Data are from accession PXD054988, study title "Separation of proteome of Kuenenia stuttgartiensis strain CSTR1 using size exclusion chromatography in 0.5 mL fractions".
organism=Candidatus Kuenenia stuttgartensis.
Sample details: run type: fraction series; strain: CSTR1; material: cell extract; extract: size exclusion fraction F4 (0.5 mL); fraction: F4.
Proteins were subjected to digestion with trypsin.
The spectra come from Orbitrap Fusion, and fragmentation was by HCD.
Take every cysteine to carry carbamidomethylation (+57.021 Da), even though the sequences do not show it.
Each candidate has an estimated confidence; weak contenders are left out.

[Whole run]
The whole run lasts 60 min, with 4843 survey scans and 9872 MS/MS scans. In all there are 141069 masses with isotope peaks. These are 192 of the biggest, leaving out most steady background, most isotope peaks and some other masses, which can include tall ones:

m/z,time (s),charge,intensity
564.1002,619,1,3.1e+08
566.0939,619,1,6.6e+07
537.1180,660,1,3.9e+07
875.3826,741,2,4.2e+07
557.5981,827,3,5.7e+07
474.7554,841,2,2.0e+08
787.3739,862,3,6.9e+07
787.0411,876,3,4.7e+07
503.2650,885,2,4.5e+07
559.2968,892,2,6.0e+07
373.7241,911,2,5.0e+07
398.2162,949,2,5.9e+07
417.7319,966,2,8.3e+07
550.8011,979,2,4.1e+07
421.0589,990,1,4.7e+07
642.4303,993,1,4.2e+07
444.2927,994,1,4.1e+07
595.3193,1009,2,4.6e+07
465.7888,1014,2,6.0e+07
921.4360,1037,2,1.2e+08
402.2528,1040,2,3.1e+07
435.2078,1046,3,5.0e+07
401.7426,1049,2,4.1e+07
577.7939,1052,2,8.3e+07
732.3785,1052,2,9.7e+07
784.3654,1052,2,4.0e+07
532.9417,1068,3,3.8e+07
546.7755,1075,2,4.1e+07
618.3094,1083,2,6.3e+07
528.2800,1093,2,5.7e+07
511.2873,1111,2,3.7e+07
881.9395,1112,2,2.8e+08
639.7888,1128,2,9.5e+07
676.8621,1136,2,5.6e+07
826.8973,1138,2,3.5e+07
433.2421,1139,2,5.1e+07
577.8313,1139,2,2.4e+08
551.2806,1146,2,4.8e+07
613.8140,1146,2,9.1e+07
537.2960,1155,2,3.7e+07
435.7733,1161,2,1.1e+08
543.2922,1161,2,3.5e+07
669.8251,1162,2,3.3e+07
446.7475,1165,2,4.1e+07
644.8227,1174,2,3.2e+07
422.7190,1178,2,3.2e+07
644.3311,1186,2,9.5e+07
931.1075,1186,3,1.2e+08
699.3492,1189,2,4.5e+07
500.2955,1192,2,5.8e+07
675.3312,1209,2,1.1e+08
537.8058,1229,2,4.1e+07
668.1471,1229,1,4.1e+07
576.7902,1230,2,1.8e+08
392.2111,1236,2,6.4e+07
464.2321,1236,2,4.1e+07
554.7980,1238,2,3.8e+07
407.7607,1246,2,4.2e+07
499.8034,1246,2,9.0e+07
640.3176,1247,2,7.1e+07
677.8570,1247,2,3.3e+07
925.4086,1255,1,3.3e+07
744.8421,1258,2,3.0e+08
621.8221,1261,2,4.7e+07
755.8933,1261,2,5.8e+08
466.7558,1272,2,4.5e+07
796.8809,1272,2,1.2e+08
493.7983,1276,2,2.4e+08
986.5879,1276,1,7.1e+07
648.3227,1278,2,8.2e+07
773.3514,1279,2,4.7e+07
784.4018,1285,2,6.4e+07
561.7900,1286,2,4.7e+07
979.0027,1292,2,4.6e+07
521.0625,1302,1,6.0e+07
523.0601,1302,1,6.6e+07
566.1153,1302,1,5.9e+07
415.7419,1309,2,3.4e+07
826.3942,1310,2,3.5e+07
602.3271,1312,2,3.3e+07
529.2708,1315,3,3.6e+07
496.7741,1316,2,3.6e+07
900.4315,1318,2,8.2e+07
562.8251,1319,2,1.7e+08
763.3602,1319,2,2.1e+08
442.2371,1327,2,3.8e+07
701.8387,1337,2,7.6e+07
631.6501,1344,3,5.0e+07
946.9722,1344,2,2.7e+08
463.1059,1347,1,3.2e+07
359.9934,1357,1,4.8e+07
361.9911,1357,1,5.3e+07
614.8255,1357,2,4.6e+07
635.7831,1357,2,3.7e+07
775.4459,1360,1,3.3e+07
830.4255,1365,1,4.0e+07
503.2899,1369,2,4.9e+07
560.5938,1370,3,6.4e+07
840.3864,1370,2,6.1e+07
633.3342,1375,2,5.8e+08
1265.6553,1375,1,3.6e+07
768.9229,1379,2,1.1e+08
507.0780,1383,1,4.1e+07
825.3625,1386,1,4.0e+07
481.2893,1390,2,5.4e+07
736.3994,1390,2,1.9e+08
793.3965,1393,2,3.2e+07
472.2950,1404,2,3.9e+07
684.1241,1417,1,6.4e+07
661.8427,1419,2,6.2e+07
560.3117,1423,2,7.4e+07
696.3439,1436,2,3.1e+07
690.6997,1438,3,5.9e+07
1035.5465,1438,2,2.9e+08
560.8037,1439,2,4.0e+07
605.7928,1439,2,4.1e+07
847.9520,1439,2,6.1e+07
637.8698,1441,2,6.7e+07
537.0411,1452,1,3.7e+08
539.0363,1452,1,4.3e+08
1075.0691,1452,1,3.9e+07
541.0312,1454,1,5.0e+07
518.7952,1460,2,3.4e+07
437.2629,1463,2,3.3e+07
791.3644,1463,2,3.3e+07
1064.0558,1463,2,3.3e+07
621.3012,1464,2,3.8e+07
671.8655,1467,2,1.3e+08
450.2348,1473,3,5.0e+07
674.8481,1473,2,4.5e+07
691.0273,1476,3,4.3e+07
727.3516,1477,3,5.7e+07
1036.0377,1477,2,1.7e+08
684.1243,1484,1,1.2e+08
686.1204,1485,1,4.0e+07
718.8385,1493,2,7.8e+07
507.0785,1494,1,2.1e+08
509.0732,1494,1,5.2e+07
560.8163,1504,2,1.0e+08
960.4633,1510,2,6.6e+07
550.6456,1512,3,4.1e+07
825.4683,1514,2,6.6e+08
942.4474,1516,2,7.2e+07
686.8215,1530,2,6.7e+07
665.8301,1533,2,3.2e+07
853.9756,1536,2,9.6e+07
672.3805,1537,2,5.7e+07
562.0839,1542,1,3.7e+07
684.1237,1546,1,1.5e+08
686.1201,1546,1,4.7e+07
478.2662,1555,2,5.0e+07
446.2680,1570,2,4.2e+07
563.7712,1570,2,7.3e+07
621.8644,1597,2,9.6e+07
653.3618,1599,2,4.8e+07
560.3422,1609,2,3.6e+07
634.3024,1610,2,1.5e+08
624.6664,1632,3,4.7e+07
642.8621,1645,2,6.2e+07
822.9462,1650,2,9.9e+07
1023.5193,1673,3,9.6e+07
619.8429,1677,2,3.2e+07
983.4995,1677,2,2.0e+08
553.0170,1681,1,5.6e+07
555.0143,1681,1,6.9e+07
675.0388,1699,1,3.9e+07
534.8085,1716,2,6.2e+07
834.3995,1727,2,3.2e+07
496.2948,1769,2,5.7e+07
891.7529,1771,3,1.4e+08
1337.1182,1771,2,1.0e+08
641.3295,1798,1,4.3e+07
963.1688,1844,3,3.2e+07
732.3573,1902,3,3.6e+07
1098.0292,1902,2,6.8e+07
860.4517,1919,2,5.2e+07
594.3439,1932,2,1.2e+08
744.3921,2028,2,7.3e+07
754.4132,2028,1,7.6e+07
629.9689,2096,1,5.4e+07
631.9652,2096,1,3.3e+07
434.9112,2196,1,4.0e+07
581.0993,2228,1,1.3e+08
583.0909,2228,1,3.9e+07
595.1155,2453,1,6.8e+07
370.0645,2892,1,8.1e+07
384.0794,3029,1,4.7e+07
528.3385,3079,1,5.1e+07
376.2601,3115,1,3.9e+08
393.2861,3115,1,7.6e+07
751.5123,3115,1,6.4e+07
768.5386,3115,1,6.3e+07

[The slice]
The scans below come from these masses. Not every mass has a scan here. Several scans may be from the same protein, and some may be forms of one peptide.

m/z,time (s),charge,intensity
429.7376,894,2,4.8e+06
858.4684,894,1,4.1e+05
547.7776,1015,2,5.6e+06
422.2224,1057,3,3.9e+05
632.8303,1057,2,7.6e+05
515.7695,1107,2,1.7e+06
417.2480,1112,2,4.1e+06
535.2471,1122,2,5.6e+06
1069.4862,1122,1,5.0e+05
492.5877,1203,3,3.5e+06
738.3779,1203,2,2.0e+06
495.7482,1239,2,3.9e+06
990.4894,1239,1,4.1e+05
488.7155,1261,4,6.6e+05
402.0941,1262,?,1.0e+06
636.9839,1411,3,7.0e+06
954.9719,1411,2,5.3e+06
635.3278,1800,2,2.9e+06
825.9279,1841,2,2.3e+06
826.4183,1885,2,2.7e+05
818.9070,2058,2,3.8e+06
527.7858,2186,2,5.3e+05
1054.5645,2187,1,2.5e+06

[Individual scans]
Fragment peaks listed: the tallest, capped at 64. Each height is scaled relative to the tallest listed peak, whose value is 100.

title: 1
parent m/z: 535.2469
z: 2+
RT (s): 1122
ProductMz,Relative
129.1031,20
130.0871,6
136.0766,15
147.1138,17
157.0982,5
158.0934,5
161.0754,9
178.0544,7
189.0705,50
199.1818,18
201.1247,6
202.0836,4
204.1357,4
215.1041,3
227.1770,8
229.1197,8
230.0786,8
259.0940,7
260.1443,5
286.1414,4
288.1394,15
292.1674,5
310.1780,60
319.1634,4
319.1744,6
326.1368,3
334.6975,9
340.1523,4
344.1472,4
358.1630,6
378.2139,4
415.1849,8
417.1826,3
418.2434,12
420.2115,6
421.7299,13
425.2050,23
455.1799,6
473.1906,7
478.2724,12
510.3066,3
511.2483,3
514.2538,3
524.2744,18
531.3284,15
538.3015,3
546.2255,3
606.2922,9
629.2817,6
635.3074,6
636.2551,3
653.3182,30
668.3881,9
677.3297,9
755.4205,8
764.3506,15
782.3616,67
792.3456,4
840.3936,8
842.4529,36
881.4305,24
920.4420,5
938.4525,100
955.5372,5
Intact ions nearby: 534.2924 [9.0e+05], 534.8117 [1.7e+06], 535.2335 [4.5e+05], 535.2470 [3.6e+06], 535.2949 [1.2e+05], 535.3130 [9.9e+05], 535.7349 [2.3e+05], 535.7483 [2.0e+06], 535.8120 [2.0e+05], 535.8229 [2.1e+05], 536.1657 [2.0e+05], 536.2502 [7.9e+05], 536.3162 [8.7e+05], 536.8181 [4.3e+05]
Interpretation: MGVEEVDYK (prob. 0.99)
Source protein: Small ribosomal subunit protein bS18 (rpsR, Q1Q7I5, Kuenenia stuttgartiensis)
Explained peaks:
129.1031  y1-H2O
130.0871  y1-NH3
136.0766  imm(Y)
147.1138  y1
157.0982  internal GV
161.0754  a2
189.0705  b2
201.1247  internal VE-CO
215.1041  internal VD
229.1197  internal VE
259.0940  internal EE
260.1443  a3
286.1414  internal GVE
288.1394  b3
292.1674  y2-H2O
310.1780  y2
326.1368  internal EVD-H2O
340.1523  internal VEE-H2O
344.1472  internal EVD
358.1630  internal VEE
415.1849  internal GVEE
417.1826  b4
425.2050  y3
473.1906  internal EEVD
524.2744  y4
546.2255  b5
635.3074  y5-H2O
653.3182  y5
764.3506  y6-H2O
782.3616  y6
881.4305  y7
920.4420  y8-H2O
938.4525  y8

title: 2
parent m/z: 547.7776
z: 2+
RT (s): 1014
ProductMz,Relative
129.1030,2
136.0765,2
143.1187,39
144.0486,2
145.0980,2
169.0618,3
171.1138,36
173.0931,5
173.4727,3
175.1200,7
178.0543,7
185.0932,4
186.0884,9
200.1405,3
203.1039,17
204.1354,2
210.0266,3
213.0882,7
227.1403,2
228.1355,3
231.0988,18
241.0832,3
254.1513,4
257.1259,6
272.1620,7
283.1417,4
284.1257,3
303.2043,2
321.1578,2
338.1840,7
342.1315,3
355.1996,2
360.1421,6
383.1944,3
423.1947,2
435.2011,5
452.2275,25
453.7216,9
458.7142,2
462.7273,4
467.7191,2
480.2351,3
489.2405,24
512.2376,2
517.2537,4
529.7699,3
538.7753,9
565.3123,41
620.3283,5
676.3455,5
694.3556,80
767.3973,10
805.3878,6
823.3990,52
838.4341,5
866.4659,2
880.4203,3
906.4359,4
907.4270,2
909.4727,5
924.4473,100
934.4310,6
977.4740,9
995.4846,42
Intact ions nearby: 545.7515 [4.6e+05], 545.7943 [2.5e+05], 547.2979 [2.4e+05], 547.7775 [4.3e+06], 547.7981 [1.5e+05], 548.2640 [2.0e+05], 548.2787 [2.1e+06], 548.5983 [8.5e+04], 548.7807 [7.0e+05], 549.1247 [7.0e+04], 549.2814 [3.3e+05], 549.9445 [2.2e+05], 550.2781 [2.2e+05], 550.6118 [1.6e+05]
Interpretation: VATEEINYR (prob. 0.99)
Source protein: Malto-oligosyltrehalose synthase (treY, Q1Q1C4, Kuenenia stuttgartiensis)
Explained peaks:
136.0765  imm(Y)
143.1187  a2
145.0980  internal AT-CO
171.1138  b2
173.0931  internal AT
175.1200  y1
200.1405  internal IN-CO
203.1039  internal TE-CO
213.0882  internal TE-H2O
228.1355  internal IN
231.0988  internal TE
254.1513  b3-H2O
272.1620  b3
321.1578  y2-NH3
338.1840  y2
342.1315  internal TEE-H2O
360.1421  internal TEE
383.1944  b4-H2O
435.2011  y3-NH3
452.2275  y3
453.7216  y7-H2O++
462.7273  y7++
489.2405  y8-H2O++
512.2376  b5-H2O
538.7753  p-H2O++
565.3123  y4
676.3455  y5-H2O
694.3556  y5
805.3878  y6-H2O
823.3990  y6
906.4359  y7-H2O
907.4270  y7-NH3
924.4473  y7
977.4740  y8-H2O
995.4846  y8

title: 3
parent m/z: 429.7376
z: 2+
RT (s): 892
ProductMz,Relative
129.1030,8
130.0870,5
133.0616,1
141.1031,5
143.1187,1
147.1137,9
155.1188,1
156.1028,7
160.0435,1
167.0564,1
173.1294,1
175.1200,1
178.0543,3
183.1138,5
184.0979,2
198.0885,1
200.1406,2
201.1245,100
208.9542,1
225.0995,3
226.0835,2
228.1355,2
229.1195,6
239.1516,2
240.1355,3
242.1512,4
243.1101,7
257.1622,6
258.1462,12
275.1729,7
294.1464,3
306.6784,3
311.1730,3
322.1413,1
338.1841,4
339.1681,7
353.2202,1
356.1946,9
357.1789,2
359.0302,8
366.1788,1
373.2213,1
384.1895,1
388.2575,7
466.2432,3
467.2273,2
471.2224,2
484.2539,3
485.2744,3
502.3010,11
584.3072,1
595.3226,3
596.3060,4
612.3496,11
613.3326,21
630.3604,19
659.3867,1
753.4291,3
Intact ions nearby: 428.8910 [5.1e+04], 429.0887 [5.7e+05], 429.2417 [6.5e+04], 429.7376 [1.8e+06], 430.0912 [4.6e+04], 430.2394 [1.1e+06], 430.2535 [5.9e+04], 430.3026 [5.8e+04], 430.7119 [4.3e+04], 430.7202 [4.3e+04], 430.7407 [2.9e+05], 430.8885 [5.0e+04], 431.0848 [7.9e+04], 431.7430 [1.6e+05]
Interpretation: DIQNLQK (prob. 0.99)
Source protein: Small ribosomal subunit protein bS18 (rpsR, Q1Q7I5, Kuenenia stuttgartiensis)
Explained peaks:
129.1030  y1-H2O
130.0870  y1-NH3
147.1137  y1
200.1406  internal NL-CO
201.1245  a2
228.1355  internal NL
229.1195  b2
242.1512  internal IQ
243.1101  internal QN
257.1622  y2-H2O
258.1462  y2-NH3
275.1729  y2
339.1681  b3-H2O
356.1946  internal IQN
357.1789  b3
388.2575  y3
471.2224  b4
484.2539  internal QNLQ
485.2744  y4-NH3
502.3010  y4
584.3072  b5
613.3326  y5-NH3
630.3604  y5

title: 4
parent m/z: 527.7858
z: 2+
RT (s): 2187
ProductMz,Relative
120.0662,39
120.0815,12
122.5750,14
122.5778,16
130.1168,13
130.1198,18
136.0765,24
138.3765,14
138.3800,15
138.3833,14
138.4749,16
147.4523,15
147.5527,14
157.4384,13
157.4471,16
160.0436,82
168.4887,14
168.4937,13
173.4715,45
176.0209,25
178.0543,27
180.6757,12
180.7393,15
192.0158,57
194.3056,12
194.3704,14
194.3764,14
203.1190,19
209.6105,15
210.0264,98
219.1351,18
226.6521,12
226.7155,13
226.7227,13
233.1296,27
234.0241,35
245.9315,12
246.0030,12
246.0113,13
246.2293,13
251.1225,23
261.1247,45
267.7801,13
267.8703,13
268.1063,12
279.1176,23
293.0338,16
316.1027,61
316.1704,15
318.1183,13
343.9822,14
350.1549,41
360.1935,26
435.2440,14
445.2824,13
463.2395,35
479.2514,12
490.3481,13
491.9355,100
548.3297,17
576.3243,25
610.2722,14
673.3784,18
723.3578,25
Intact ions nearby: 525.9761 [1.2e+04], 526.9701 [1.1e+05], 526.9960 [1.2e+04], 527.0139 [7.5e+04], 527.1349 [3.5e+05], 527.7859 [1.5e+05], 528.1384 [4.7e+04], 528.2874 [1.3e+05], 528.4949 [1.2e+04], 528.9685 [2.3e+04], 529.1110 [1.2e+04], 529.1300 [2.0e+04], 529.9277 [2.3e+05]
Interpretation: FMALLPYVT (prob. 0.99)
Source protein: Small ribosomal subunit protein bS18 (rpsR, Q1Q7I5, Kuenenia stuttgartiensis)
Explained peaks:
120.0662  y1
120.0815  imm(F)
136.0765  imm(Y)
219.1351  y2
251.1225  a2
279.1176  b2
350.1549  b3
435.2440  a4
463.2395  b4
479.2514  y4
548.3297  a5
576.3243  b5
673.3784  b6

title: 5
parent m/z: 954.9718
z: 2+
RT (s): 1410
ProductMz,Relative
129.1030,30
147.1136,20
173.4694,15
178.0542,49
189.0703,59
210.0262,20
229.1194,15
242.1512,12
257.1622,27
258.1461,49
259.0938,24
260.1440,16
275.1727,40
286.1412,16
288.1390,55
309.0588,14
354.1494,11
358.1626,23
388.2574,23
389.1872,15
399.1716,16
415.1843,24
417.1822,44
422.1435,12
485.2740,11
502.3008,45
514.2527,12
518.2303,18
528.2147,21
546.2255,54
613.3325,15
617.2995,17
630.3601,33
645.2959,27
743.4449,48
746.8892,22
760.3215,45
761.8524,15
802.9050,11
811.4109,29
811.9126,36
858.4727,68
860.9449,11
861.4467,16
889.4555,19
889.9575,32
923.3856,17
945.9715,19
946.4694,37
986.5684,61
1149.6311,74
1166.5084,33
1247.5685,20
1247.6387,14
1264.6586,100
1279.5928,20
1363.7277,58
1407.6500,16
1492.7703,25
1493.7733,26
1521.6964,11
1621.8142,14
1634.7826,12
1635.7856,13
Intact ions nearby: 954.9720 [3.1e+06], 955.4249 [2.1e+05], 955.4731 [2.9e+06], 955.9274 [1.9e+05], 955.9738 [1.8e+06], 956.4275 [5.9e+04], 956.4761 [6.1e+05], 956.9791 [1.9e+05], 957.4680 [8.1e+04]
Against scan 1, this peptide measures about 839.45 Da heavier. Shared peaks include scan 1's b2, b3, b4, b5 and y1. Shifted by that mass: that scan's y2 to 1149.6311 (y9 here), y3 to 1264.6586 (y10 here), y4 to 1363.7277 (y11 here), y5 to 1492.7703 (y12 here), y6 to 1621.8142 (y13 here).
Interpretation: MGVEEVDYKDIQNLQK (prob. 0.99)
Source protein: Small ribosomal subunit protein bS18 (rpsR, Q1Q7I5, Kuenenia stuttgartiensis)
Explained peaks:
129.1030  y1-H2O
147.1136  y1
189.0703  b2
229.1194  internal VE
242.1512  internal IQ
257.1622  y2-H2O
258.1461  y2-NH3
259.0938  internal EE
260.1440  a3
275.1727  y2
286.1412  internal GVE
288.1390  b3
358.1626  internal VEE
388.2574  y3
389.1872  a4
399.1716  b4-H2O
415.1843  internal GVEE
417.1822  b4
485.2740  y4-NH3
502.3008  y4
518.2303  a5
528.2147  b5-H2O
546.2255  b5
613.3325  y5-NH3
617.2995  a6
630.3601  y5
645.2959  b6
743.4449  y6
746.8892  y12++
760.3215  b7
802.9050  y13-NH3++
811.4109  y13++
811.9126  y13++ 13C
858.4727  y7
860.9449  y14++
861.4467  y14++ 13C
889.4555  y15++
889.9575  y15++ 13C
923.3856  b8
945.9715  p-H2O++
946.4694  p-NH3++
986.5684  y8
1149.6311  y9
1166.5084  b10
1247.6387  y10-NH3
1264.6586  y10
1279.5928  b11
1363.7277  y11
1407.6500  b12
1492.7703  y12
1493.7733  y12 13C
1521.6964  b13
1621.8142  y13
1634.7826  b14
1635.7856  b14 13C

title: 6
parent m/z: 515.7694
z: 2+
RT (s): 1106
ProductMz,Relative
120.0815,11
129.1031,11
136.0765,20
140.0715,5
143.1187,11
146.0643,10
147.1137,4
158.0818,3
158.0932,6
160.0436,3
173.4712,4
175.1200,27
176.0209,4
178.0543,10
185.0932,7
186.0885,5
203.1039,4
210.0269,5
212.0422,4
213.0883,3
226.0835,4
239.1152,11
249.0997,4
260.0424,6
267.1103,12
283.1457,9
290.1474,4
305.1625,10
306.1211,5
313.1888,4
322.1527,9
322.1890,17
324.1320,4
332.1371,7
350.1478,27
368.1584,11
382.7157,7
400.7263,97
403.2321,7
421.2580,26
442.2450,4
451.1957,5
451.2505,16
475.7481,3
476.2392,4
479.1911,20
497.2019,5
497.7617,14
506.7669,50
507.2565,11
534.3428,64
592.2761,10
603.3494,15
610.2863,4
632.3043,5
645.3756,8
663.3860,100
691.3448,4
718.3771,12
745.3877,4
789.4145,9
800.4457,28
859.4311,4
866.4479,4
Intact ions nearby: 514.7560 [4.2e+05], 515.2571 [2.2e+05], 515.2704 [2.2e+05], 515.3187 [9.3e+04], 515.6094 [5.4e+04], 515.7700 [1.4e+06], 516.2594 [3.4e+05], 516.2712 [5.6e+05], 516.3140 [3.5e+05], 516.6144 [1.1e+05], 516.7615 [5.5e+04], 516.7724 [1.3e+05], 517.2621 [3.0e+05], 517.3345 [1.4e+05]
Interpretation: ETHELVFR (prob. 0.99)
Source protein: Malto-oligosyltrehalose synthase (treY, Q1Q1C4, Kuenenia stuttgartiensis)
Explained peaks:
120.0815  imm(F)
158.0932  y1-NH3
175.1200  y1
203.1039  a2
213.0883  b2-H2O
239.1152  internal TH
249.0997  internal HE-H2O
267.1103  internal HE
305.1625  y2-NH3
322.1890  y2
350.1478  b3-H2O
368.1584  b3
400.7263  y6++
421.2580  y3
442.2450  y7-H2O++
451.2505  y7++
479.1911  b4-H2O
497.2019  b4
506.7669  p-H2O++
507.2565  p-NH3++
534.3428  y4
592.2761  b5-H2O
610.2863  b5
645.3756  y5-H2O
663.3860  y5
691.3448  b6-H2O
800.4457  y6

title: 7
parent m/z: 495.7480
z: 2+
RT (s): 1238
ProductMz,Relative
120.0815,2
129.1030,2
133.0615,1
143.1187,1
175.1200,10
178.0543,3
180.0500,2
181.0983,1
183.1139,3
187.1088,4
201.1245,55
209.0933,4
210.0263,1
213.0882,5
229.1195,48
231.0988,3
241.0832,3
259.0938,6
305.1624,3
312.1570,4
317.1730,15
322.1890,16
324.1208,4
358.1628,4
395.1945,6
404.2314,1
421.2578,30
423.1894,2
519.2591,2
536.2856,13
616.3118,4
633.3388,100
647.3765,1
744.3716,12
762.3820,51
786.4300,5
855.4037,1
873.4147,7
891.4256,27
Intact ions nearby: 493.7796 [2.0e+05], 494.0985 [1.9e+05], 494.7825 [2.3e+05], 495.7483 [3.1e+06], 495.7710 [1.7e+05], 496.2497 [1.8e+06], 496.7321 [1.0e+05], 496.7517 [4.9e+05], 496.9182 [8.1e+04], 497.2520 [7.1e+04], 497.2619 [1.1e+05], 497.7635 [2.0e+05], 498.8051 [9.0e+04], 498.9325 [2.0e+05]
Interpretation: VEEPDVFR (prob. 0.99)
Source protein: Malto-oligosyltrehalose synthase (treY, Q1Q1C4, Kuenenia stuttgartiensis)
Explained peaks:
120.0815  imm(F)
175.1200  y1
201.1245  a2
213.0882  internal PD
229.1195  b2
231.0988  internal EE-CO
241.0832  internal EE-H2O
259.0938  internal EE
305.1624  y2-NH3
312.1570  internal PDV
317.1730  y5++
322.1890  y2
358.1628  b3
404.2314  y3-NH3
421.2578  y3
519.2591  y4-NH3
536.2856  y4
616.3118  y5-NH3
633.3388  y5
744.3716  y6-H2O
762.3820  y6
873.4147  y7-H2O
891.4256  y7

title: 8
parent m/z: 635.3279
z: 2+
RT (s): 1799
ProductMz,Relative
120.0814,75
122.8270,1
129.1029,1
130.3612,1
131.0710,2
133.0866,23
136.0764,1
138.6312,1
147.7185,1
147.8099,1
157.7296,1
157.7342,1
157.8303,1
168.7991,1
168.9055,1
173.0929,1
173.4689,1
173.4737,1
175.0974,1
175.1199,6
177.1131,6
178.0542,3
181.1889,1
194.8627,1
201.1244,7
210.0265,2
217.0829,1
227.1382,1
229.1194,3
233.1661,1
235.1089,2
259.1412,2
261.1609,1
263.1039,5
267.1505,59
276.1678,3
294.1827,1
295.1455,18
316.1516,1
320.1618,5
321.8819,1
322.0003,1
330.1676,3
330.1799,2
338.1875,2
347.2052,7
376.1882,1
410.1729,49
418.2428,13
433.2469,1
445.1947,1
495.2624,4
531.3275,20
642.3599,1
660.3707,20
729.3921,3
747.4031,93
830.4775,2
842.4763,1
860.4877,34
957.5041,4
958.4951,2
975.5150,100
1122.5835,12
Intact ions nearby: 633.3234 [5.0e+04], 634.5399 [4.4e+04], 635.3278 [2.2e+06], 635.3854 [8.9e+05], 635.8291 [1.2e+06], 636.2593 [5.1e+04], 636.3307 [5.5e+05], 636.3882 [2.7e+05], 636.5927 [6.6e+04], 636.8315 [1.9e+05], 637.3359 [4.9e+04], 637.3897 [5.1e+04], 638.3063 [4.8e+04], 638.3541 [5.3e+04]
Interpretation: FFDISELAATR (prob. 0.99)
Source protein: Malto-oligosyltrehalose synthase (treY, Q1Q1C4, Kuenenia stuttgartiensis)
Explained peaks:
120.0814  imm(F)
173.0929  internal AT
175.1199  y1
201.1244  internal IS
217.0829  internal SE
229.1194  internal DI
235.1089  internal FD-CO
259.1412  y2-NH3
263.1039  internal FD
267.1505  a2
276.1678  y2
295.1455  b2
316.1516  internal DIS
330.1676  internal ISE
330.1799  y3-NH3
347.2052  y3
376.1882  internal FDI
410.1729  b3
418.2428  y4
445.1947  internal DISE
531.3275  y5
642.3599  y6-H2O
660.3707  y6
729.3921  y7-H2O
747.4031  y7
842.4763  y8-H2O
860.4877  y8
957.5041  y9-H2O
958.4951  y9-NH3
975.5150  y9
1122.5835  y10

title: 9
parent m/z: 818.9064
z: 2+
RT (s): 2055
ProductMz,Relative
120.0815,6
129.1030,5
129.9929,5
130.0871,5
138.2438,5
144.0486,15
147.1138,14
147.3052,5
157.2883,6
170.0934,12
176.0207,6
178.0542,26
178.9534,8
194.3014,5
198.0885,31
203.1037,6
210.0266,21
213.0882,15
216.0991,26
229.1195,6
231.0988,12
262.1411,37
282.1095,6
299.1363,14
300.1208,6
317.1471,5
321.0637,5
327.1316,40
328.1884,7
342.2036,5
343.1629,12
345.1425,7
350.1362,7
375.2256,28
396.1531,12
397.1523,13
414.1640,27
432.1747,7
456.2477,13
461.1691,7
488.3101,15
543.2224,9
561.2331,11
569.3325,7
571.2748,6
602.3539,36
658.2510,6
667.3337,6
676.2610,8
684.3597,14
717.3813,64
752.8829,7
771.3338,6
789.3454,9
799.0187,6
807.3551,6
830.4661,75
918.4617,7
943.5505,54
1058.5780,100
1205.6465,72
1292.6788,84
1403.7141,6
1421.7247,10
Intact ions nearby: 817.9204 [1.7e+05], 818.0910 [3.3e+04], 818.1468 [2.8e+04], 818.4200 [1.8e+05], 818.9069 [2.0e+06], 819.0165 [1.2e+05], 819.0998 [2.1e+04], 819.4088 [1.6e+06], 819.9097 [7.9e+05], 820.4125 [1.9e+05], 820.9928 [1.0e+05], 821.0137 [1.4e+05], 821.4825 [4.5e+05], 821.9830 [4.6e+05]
Interpretation: GGTESFDLLDNLLDK (prob. 0.99)
Source protein: Malto-oligosyltrehalose synthase (treY, Q1Q1C4, Kuenenia stuttgartiensis)
Explained peaks:
120.0815  imm(F)
129.1030  y1-H2O
130.0871  y1-NH3
147.1138  y1
198.0885  b3-H2O
203.1037  internal TE-CO
213.0882  internal TE-H2O
216.0991  b3
229.1195  internal DL
231.0988  internal TE
262.1411  y2
317.1471  a4
327.1316  b4-H2O
342.2036  internal DLL
343.1629  internal LDN
345.1425  b4
350.1362  internal SFD
375.2256  y3
414.1640  b5-H2O
432.1747  b5
456.2477  internal LLDN
488.3101  y4
561.2331  b6-H2O
602.3539  y5
676.2610  b7-H2O
717.3813  y6
752.8829  y13-H2O++
789.3454  b8-H2O
807.3551  b8
830.4661  y7
943.5505  y8
1058.5780  y9
1205.6465  y10
1292.6788  y11
1403.7141  y12-H2O
1421.7247  y12

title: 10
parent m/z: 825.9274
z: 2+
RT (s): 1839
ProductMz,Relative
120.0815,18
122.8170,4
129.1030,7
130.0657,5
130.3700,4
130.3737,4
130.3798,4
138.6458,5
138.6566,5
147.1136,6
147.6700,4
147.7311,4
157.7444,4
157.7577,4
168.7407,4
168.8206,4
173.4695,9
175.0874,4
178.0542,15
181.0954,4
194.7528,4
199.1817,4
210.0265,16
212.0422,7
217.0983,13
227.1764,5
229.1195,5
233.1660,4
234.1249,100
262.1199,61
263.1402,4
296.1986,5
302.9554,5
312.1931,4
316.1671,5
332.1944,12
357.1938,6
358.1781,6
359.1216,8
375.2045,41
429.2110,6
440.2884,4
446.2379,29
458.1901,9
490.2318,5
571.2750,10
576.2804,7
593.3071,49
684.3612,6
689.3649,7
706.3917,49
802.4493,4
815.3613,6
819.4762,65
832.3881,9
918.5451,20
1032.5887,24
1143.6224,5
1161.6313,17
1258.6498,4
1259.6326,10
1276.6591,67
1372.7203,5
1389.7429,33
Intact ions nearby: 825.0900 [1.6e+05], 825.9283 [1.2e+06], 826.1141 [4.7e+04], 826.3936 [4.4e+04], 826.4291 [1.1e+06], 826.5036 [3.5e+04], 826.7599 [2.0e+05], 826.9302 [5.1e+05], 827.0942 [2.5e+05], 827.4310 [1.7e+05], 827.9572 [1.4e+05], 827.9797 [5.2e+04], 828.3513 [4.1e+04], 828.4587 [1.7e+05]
Interpretation: NFIDENVLLFNGQK (prob. 0.99)
Source protein: Malto-oligosyltrehalose synthase (treY, Q1Q1C4, Kuenenia stuttgartiensis)
Explained peaks:
120.0815  imm(F)
129.1030  y1-H2O
147.1136  y1
199.1817  internal LL-CO
227.1764  internal LL
229.1195  internal ID
234.1249  a2
262.1199  b2
332.1944  y3
357.1938  b3-H2O
358.1781  b3-NH3
359.1216  internal DEN
375.2045  b3
429.2110  y4-NH3
440.2884  internal NVLL
446.2379  y4
458.1901  internal DENV
490.2318  b4
576.2804  y5-NH3
593.3071  y5
689.3649  y6-NH3
706.3917  y6
802.4493  y7-NH3
815.3613  b7-NH3
819.4762  y7
832.3881  b7
918.5451  y8
1032.5887  y9
1143.6224  y10-H2O
1161.6313  y10
1258.6498  y11-H2O
1259.6326  y11-NH3
1276.6591  y11
1372.7203  y12-NH3
1389.7429  y12

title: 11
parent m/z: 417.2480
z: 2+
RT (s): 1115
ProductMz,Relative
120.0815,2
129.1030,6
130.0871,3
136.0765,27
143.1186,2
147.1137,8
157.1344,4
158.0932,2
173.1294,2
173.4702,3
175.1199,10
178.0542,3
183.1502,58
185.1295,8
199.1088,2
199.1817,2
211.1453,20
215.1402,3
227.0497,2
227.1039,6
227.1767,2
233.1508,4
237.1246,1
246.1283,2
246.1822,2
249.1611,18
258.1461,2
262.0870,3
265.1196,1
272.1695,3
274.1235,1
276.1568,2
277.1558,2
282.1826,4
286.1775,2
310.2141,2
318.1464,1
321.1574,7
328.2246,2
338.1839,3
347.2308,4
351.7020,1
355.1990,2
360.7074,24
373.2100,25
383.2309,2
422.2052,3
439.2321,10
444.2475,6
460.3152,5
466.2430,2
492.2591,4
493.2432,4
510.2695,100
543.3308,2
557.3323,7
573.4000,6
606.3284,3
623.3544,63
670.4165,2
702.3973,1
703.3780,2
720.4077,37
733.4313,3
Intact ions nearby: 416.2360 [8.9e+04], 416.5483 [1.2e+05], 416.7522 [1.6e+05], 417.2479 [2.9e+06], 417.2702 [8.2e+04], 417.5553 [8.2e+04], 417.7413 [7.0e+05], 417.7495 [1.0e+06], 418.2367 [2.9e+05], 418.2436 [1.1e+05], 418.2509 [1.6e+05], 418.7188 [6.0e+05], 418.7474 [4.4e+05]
Interpretation: IPIATYR (prob. 0.98)
Source protein: Malto-oligosyltrehalose synthase (treY, Q1Q1C4, Kuenenia stuttgartiensis)
Explained peaks:
136.0765  imm(Y)
157.1344  internal IA-CO
158.0932  y1-NH3
175.1199  y1
183.1502  a2
185.1295  internal IA
211.1453  b2
237.1246  internal TY-CO
265.1196  internal TY
282.1826  internal PIA
286.1775  internal IAT
321.1574  y2-NH3
338.1839  y2
351.7020  y6-H2O++
360.7074  y6++
383.2309  internal PIAT
422.2052  y3-NH3
439.2321  y3
492.2591  y4-H2O
493.2432  y4-NH3
510.2695  y4
606.3284  y5-NH3
623.3544  y5
702.3973  y6-H2O
703.3780  y6-NH3
720.4077  y6
Likely interfering peptide: YILAPEK, charge 2, m/z 417.24; its peaks: y1 147.1137, y2 276.1568, b2 277.1558, y3 373.2100, y4 444.2475, y5 557.3323, y6 670.4165

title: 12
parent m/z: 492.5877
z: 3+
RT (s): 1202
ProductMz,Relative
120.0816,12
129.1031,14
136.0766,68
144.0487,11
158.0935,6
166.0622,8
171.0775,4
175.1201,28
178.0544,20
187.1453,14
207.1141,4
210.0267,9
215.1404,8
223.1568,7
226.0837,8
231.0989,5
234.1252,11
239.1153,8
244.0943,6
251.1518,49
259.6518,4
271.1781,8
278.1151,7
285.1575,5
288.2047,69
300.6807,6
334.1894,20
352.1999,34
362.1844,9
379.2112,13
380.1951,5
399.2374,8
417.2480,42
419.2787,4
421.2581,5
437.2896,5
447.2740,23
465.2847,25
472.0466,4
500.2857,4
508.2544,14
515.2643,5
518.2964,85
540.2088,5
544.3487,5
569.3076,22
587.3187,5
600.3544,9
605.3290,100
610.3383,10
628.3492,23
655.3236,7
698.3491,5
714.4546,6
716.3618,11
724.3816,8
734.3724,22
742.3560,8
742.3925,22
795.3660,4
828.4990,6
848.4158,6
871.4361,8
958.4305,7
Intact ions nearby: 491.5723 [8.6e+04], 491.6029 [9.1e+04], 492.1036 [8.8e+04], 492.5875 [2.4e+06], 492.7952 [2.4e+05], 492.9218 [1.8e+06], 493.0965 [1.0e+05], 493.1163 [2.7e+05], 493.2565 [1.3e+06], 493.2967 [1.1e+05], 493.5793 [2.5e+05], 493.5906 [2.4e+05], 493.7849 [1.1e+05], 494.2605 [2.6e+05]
Interpretation: LHTLYNESTEIR (prob. 0.99)
Source protein: Malto-oligosyltrehalose synthase (treY, Q1Q1C4, Kuenenia stuttgartiensis)
Explained peaks:
136.0766  imm(Y)
158.0935  y1-NH3
175.1201  y1
187.1453  internal TL-CO
215.1404  internal TL
223.1568  a2
226.0837  internal NE-H2O
231.0989  internal TE
239.1153  internal HT
244.0943  internal NE
251.1518  b2
259.6518  y4++
271.1781  y2-NH3
278.1151  internal YN
288.2047  y2
334.1894  b3-H2O
352.1999  b3
399.2374  y3-H2O
417.2480  y3
437.2896  a4
447.2740  b4-H2O
465.2847  b4
500.2857  y4-H2O
515.2643  internal HTLY
518.2964  y4
587.3187  y5-H2O
600.3544  a5
605.3290  y5
610.3383  b5-H2O
628.3492  b5
716.3618  y6-H2O
724.3816  b6-H2O
734.3724  y6
742.3925  b6
848.4158  y7
871.4361  b7

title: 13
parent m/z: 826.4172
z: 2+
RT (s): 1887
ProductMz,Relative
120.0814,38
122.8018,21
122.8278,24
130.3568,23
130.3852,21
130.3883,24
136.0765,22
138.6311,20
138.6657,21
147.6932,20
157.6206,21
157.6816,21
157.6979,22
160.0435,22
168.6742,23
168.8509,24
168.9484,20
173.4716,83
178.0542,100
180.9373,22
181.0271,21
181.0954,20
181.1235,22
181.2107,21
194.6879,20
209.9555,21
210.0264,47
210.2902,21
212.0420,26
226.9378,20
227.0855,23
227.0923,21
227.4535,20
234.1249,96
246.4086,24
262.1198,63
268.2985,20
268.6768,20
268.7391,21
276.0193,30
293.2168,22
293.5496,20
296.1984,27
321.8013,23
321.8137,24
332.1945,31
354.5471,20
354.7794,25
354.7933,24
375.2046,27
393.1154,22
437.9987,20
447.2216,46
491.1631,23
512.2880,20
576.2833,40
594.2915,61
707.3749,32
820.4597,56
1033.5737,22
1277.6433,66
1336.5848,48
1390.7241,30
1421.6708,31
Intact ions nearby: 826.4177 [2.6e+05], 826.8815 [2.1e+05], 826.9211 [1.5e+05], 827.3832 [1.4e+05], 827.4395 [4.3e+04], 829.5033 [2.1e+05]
Relative to scan 10, the neutral mass is about 0.98 Da heavier. Shared peaks include that scan's b2, b3 and y3. Moved by the same mass: scan 10's y4 to 447.2216, y5 to 594.2915, y6 to 707.3749, y7 to 820.4597, y9 to 1033.5737.
Interpretation: NFIDENVLLFN[Deamidated]GQK (prob. 0.99)
Source protein: Malto-oligosyltrehalose synthase (treY, Q1Q1C4, Kuenenia stuttgartiensis)
Explained peaks:
120.0814  imm(F)
234.1249  a2
262.1198  b2
332.1945  y3
375.2046  b3
447.2216  y4
594.2915  y5
707.3749  y6
820.4597  y7
1033.5737  y9
1277.6433  y11
1390.7241  y12

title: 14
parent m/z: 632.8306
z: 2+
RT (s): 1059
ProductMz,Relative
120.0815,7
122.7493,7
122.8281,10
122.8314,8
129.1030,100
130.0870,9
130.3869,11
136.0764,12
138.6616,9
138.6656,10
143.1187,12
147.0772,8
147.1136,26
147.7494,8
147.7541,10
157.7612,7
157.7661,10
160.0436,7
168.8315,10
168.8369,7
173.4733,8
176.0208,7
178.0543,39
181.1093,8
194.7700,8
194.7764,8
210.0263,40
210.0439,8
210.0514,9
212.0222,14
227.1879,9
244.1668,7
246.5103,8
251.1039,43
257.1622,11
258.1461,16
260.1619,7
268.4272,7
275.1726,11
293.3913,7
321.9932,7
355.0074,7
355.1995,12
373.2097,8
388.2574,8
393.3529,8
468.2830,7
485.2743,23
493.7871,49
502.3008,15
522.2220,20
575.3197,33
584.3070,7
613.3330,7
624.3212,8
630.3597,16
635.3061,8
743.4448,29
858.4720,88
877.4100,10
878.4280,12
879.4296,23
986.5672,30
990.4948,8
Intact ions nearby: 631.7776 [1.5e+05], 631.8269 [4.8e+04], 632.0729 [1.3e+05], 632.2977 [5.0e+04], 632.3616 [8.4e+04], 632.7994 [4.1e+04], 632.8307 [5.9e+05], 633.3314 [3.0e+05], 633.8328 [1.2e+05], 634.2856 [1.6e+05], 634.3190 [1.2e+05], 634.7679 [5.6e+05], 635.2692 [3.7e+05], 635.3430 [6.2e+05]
Compared with scan 3, the neutral mass is about 406.19 Da heavier. Recurring here: scan 3's y1, y2, y3, y4 and y5. Moved by the same mass: that scan's b2 to 635.3061 (b5 here), b4 to 877.4100 (b7 here), b5 to 990.4948 (b8 here).
Interpretation: DYKDIQNLQK (prob. 0.99)
Source protein: Small ribosomal subunit protein bS18 (rpsR, Q1Q7I5, Kuenenia stuttgartiensis)
Explained peaks:
129.1030  y1-H2O
130.0870  y1-NH3
136.0764  imm(Y)
147.1136  y1
251.1039  a2
257.1622  y2-H2O
258.1461  y2-NH3
275.1726  y2
388.2574  y3
485.2743  y4-NH3
493.7871  y8++
502.3008  y4
522.2220  b4
575.3197  y9++
613.3330  y5-NH3
624.3212  p-NH3++
630.3597  y5
635.3061  b5
743.4448  y6
858.4720  y7
877.4100  b7
986.5672  y8
990.4948  b8

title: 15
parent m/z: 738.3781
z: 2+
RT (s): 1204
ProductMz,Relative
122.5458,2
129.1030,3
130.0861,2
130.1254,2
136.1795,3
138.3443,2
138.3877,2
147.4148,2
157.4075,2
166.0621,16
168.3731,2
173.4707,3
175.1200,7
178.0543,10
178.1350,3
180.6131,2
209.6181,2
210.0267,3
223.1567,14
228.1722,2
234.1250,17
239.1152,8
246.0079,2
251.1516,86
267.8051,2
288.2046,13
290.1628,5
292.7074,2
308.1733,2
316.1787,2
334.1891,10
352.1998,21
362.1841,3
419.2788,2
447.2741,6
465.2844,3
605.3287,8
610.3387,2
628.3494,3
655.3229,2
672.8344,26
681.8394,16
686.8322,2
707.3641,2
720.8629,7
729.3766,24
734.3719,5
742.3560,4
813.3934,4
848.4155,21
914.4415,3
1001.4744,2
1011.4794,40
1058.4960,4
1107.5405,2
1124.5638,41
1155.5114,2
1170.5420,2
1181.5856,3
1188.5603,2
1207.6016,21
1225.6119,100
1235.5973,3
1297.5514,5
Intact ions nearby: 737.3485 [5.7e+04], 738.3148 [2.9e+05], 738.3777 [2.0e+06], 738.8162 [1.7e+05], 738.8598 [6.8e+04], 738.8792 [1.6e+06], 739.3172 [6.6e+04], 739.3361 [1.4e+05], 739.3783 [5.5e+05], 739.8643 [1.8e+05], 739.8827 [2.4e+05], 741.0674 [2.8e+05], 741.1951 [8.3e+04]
Same neutral mass as scan 12, at another charge and at about the same time. Recurring here: scan 12's b3, b4, b5, y1, y2, y5, y6 and y7.
Interpretation: LHTLYNESTEIR (prob. 0.99)
Source protein: Malto-oligosyltrehalose synthase (treY, Q1Q1C4, Kuenenia stuttgartiensis)
Explained peaks:
175.1200  y1
223.1567  a2
239.1152  internal HT
251.1516  b2
288.2046  y2
334.1891  b3-H2O
352.1998  b3
447.2741  b4-H2O
465.2844  b4
605.3287  y5
610.3387  b5-H2O
628.3494  b5
672.8344  y11-H2O++
681.8394  y11++
729.3766  p-H2O++
734.3719  y6
848.4155  y7
1011.4794  y8
1107.5405  y9-NH3
1124.5638  y9
1170.5420  b10-H2O
1188.5603  b10
1207.6016  y10-H2O
1225.6119  y10

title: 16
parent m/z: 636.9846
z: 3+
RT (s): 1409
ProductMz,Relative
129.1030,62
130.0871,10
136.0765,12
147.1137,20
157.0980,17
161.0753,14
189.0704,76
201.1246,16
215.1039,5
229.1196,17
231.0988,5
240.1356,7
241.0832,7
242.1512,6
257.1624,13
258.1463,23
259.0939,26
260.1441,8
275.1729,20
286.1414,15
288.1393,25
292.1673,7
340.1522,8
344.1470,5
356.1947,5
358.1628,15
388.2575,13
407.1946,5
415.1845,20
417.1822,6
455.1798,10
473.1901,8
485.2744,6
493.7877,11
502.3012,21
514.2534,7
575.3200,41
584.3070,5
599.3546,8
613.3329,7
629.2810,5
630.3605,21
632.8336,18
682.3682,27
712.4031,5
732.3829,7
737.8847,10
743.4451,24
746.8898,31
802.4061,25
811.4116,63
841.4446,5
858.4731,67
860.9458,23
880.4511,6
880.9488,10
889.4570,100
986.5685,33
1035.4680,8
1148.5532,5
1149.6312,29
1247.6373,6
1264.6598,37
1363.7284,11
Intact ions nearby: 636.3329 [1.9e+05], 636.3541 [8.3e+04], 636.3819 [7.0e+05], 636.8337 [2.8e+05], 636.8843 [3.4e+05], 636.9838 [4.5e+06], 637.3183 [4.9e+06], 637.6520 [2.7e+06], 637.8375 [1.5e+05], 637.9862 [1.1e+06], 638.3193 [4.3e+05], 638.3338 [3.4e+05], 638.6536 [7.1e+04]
Same neutral mass as scan 5, in a different charge state and at about the same time. Shared peaks include that scan's y8, y9, y10, y11, y12++, y13++, y14++ and y15++.
Interpretation: MGVEEVDYKDIQNLQK (prob. 0.99)
Source protein: Small ribosomal subunit protein bS18 (rpsR, Q1Q7I5, Kuenenia stuttgartiensis)
Explained peaks:
129.1030  y1-H2O
130.0871  y1-NH3
136.0765  imm(Y)
147.1137  y1
157.0980  internal GV
161.0753  a2
189.0704  b2
201.1246  internal VE-CO
215.1039  internal VD
229.1196  internal VE
231.0988  internal EE-CO
241.0832  internal EE-H2O
242.1512  internal IQ
257.1624  y2-H2O
258.1463  y2-NH3
259.0939  internal EE
260.1441  a3
275.1729  y2
286.1414  internal GVE
288.1393  b3
292.1673  internal YK
340.1522  internal VEE-H2O
344.1470  internal EVD
356.1947  internal IQN
358.1628  internal VEE
388.2575  y3
407.1946  internal DYK
415.1845  internal GVEE
417.1822  b4
473.1901  internal EEVD
485.2744  y4-NH3
493.7877  y8++
502.3012  y4
575.3200  y9++
613.3329  y5-NH3
630.3605  y5
632.8336  y10++
682.3682  y11++
737.8847  y12-H2O++
743.4451  y6
746.8898  y12++
802.4061  y13-H2O++
811.4116  y13++
841.4446  y7-NH3
858.4731  y7
860.9458  y14++
880.4511  y15-H2O++
880.9488  y15-NH3++
889.4570  y15++
986.5685  y8
1149.6312  y9
1247.6373  y10-NH3
1264.6598  y10
1363.7284  y11

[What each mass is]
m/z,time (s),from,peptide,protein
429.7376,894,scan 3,DIQNLQK,rpsR
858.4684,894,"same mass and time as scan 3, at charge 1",DIQNLQK,rpsR
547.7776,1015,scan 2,VATEEINYR,treY
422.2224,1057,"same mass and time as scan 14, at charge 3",DYKDIQNLQK,rpsR
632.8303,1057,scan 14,DYKDIQNLQK,rpsR
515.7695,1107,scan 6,ETHELVFR,treY
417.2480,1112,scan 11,IPIATYR,treY
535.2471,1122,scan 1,MGVEEVDYK,rpsR
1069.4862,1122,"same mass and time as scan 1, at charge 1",MGVEEVDYK,rpsR
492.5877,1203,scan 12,LHTLYNESTEIR,treY
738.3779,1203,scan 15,LHTLYNESTEIR,treY
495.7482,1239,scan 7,VEEPDVFR,treY
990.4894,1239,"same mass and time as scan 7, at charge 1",VEEPDVFR,treY
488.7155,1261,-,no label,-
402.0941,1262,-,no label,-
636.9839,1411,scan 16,MGVEEVDYKDIQNLQK,rpsR
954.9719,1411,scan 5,MGVEEVDYKDIQNLQK,rpsR
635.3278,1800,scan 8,FFDISELAATR,treY
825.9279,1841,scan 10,NFIDENVLLFNGQK,treY
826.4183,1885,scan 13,NFIDENVLLFN[Deamidated]GQK,treY
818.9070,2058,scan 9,GGTESFDLLDNLLDK,treY
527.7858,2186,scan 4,FMALLPYVT,rpsR
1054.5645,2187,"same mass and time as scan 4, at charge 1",FMALLPYVT,rpsR

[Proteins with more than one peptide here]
- Scans 1, 3, 4, 5, 14 and 16: 5 peptides of Small ribosomal subunit protein bS18 (rpsR, Q1Q7I5, Kuenenia stuttgartiensis). These scans cover residues 17-32 and 65-73 of its 73 residues.
- Scans 2, 6, 7, 8, 9, 10, 11, 12, 13 and 15: 8 peptides of Malto-oligosyltrehalose synthase (treY, Q1Q1C4, Kuenenia stuttgartiensis). These scans cover residues 11-17, 245-285, 295-303 and 305-331 of its 1000 residues.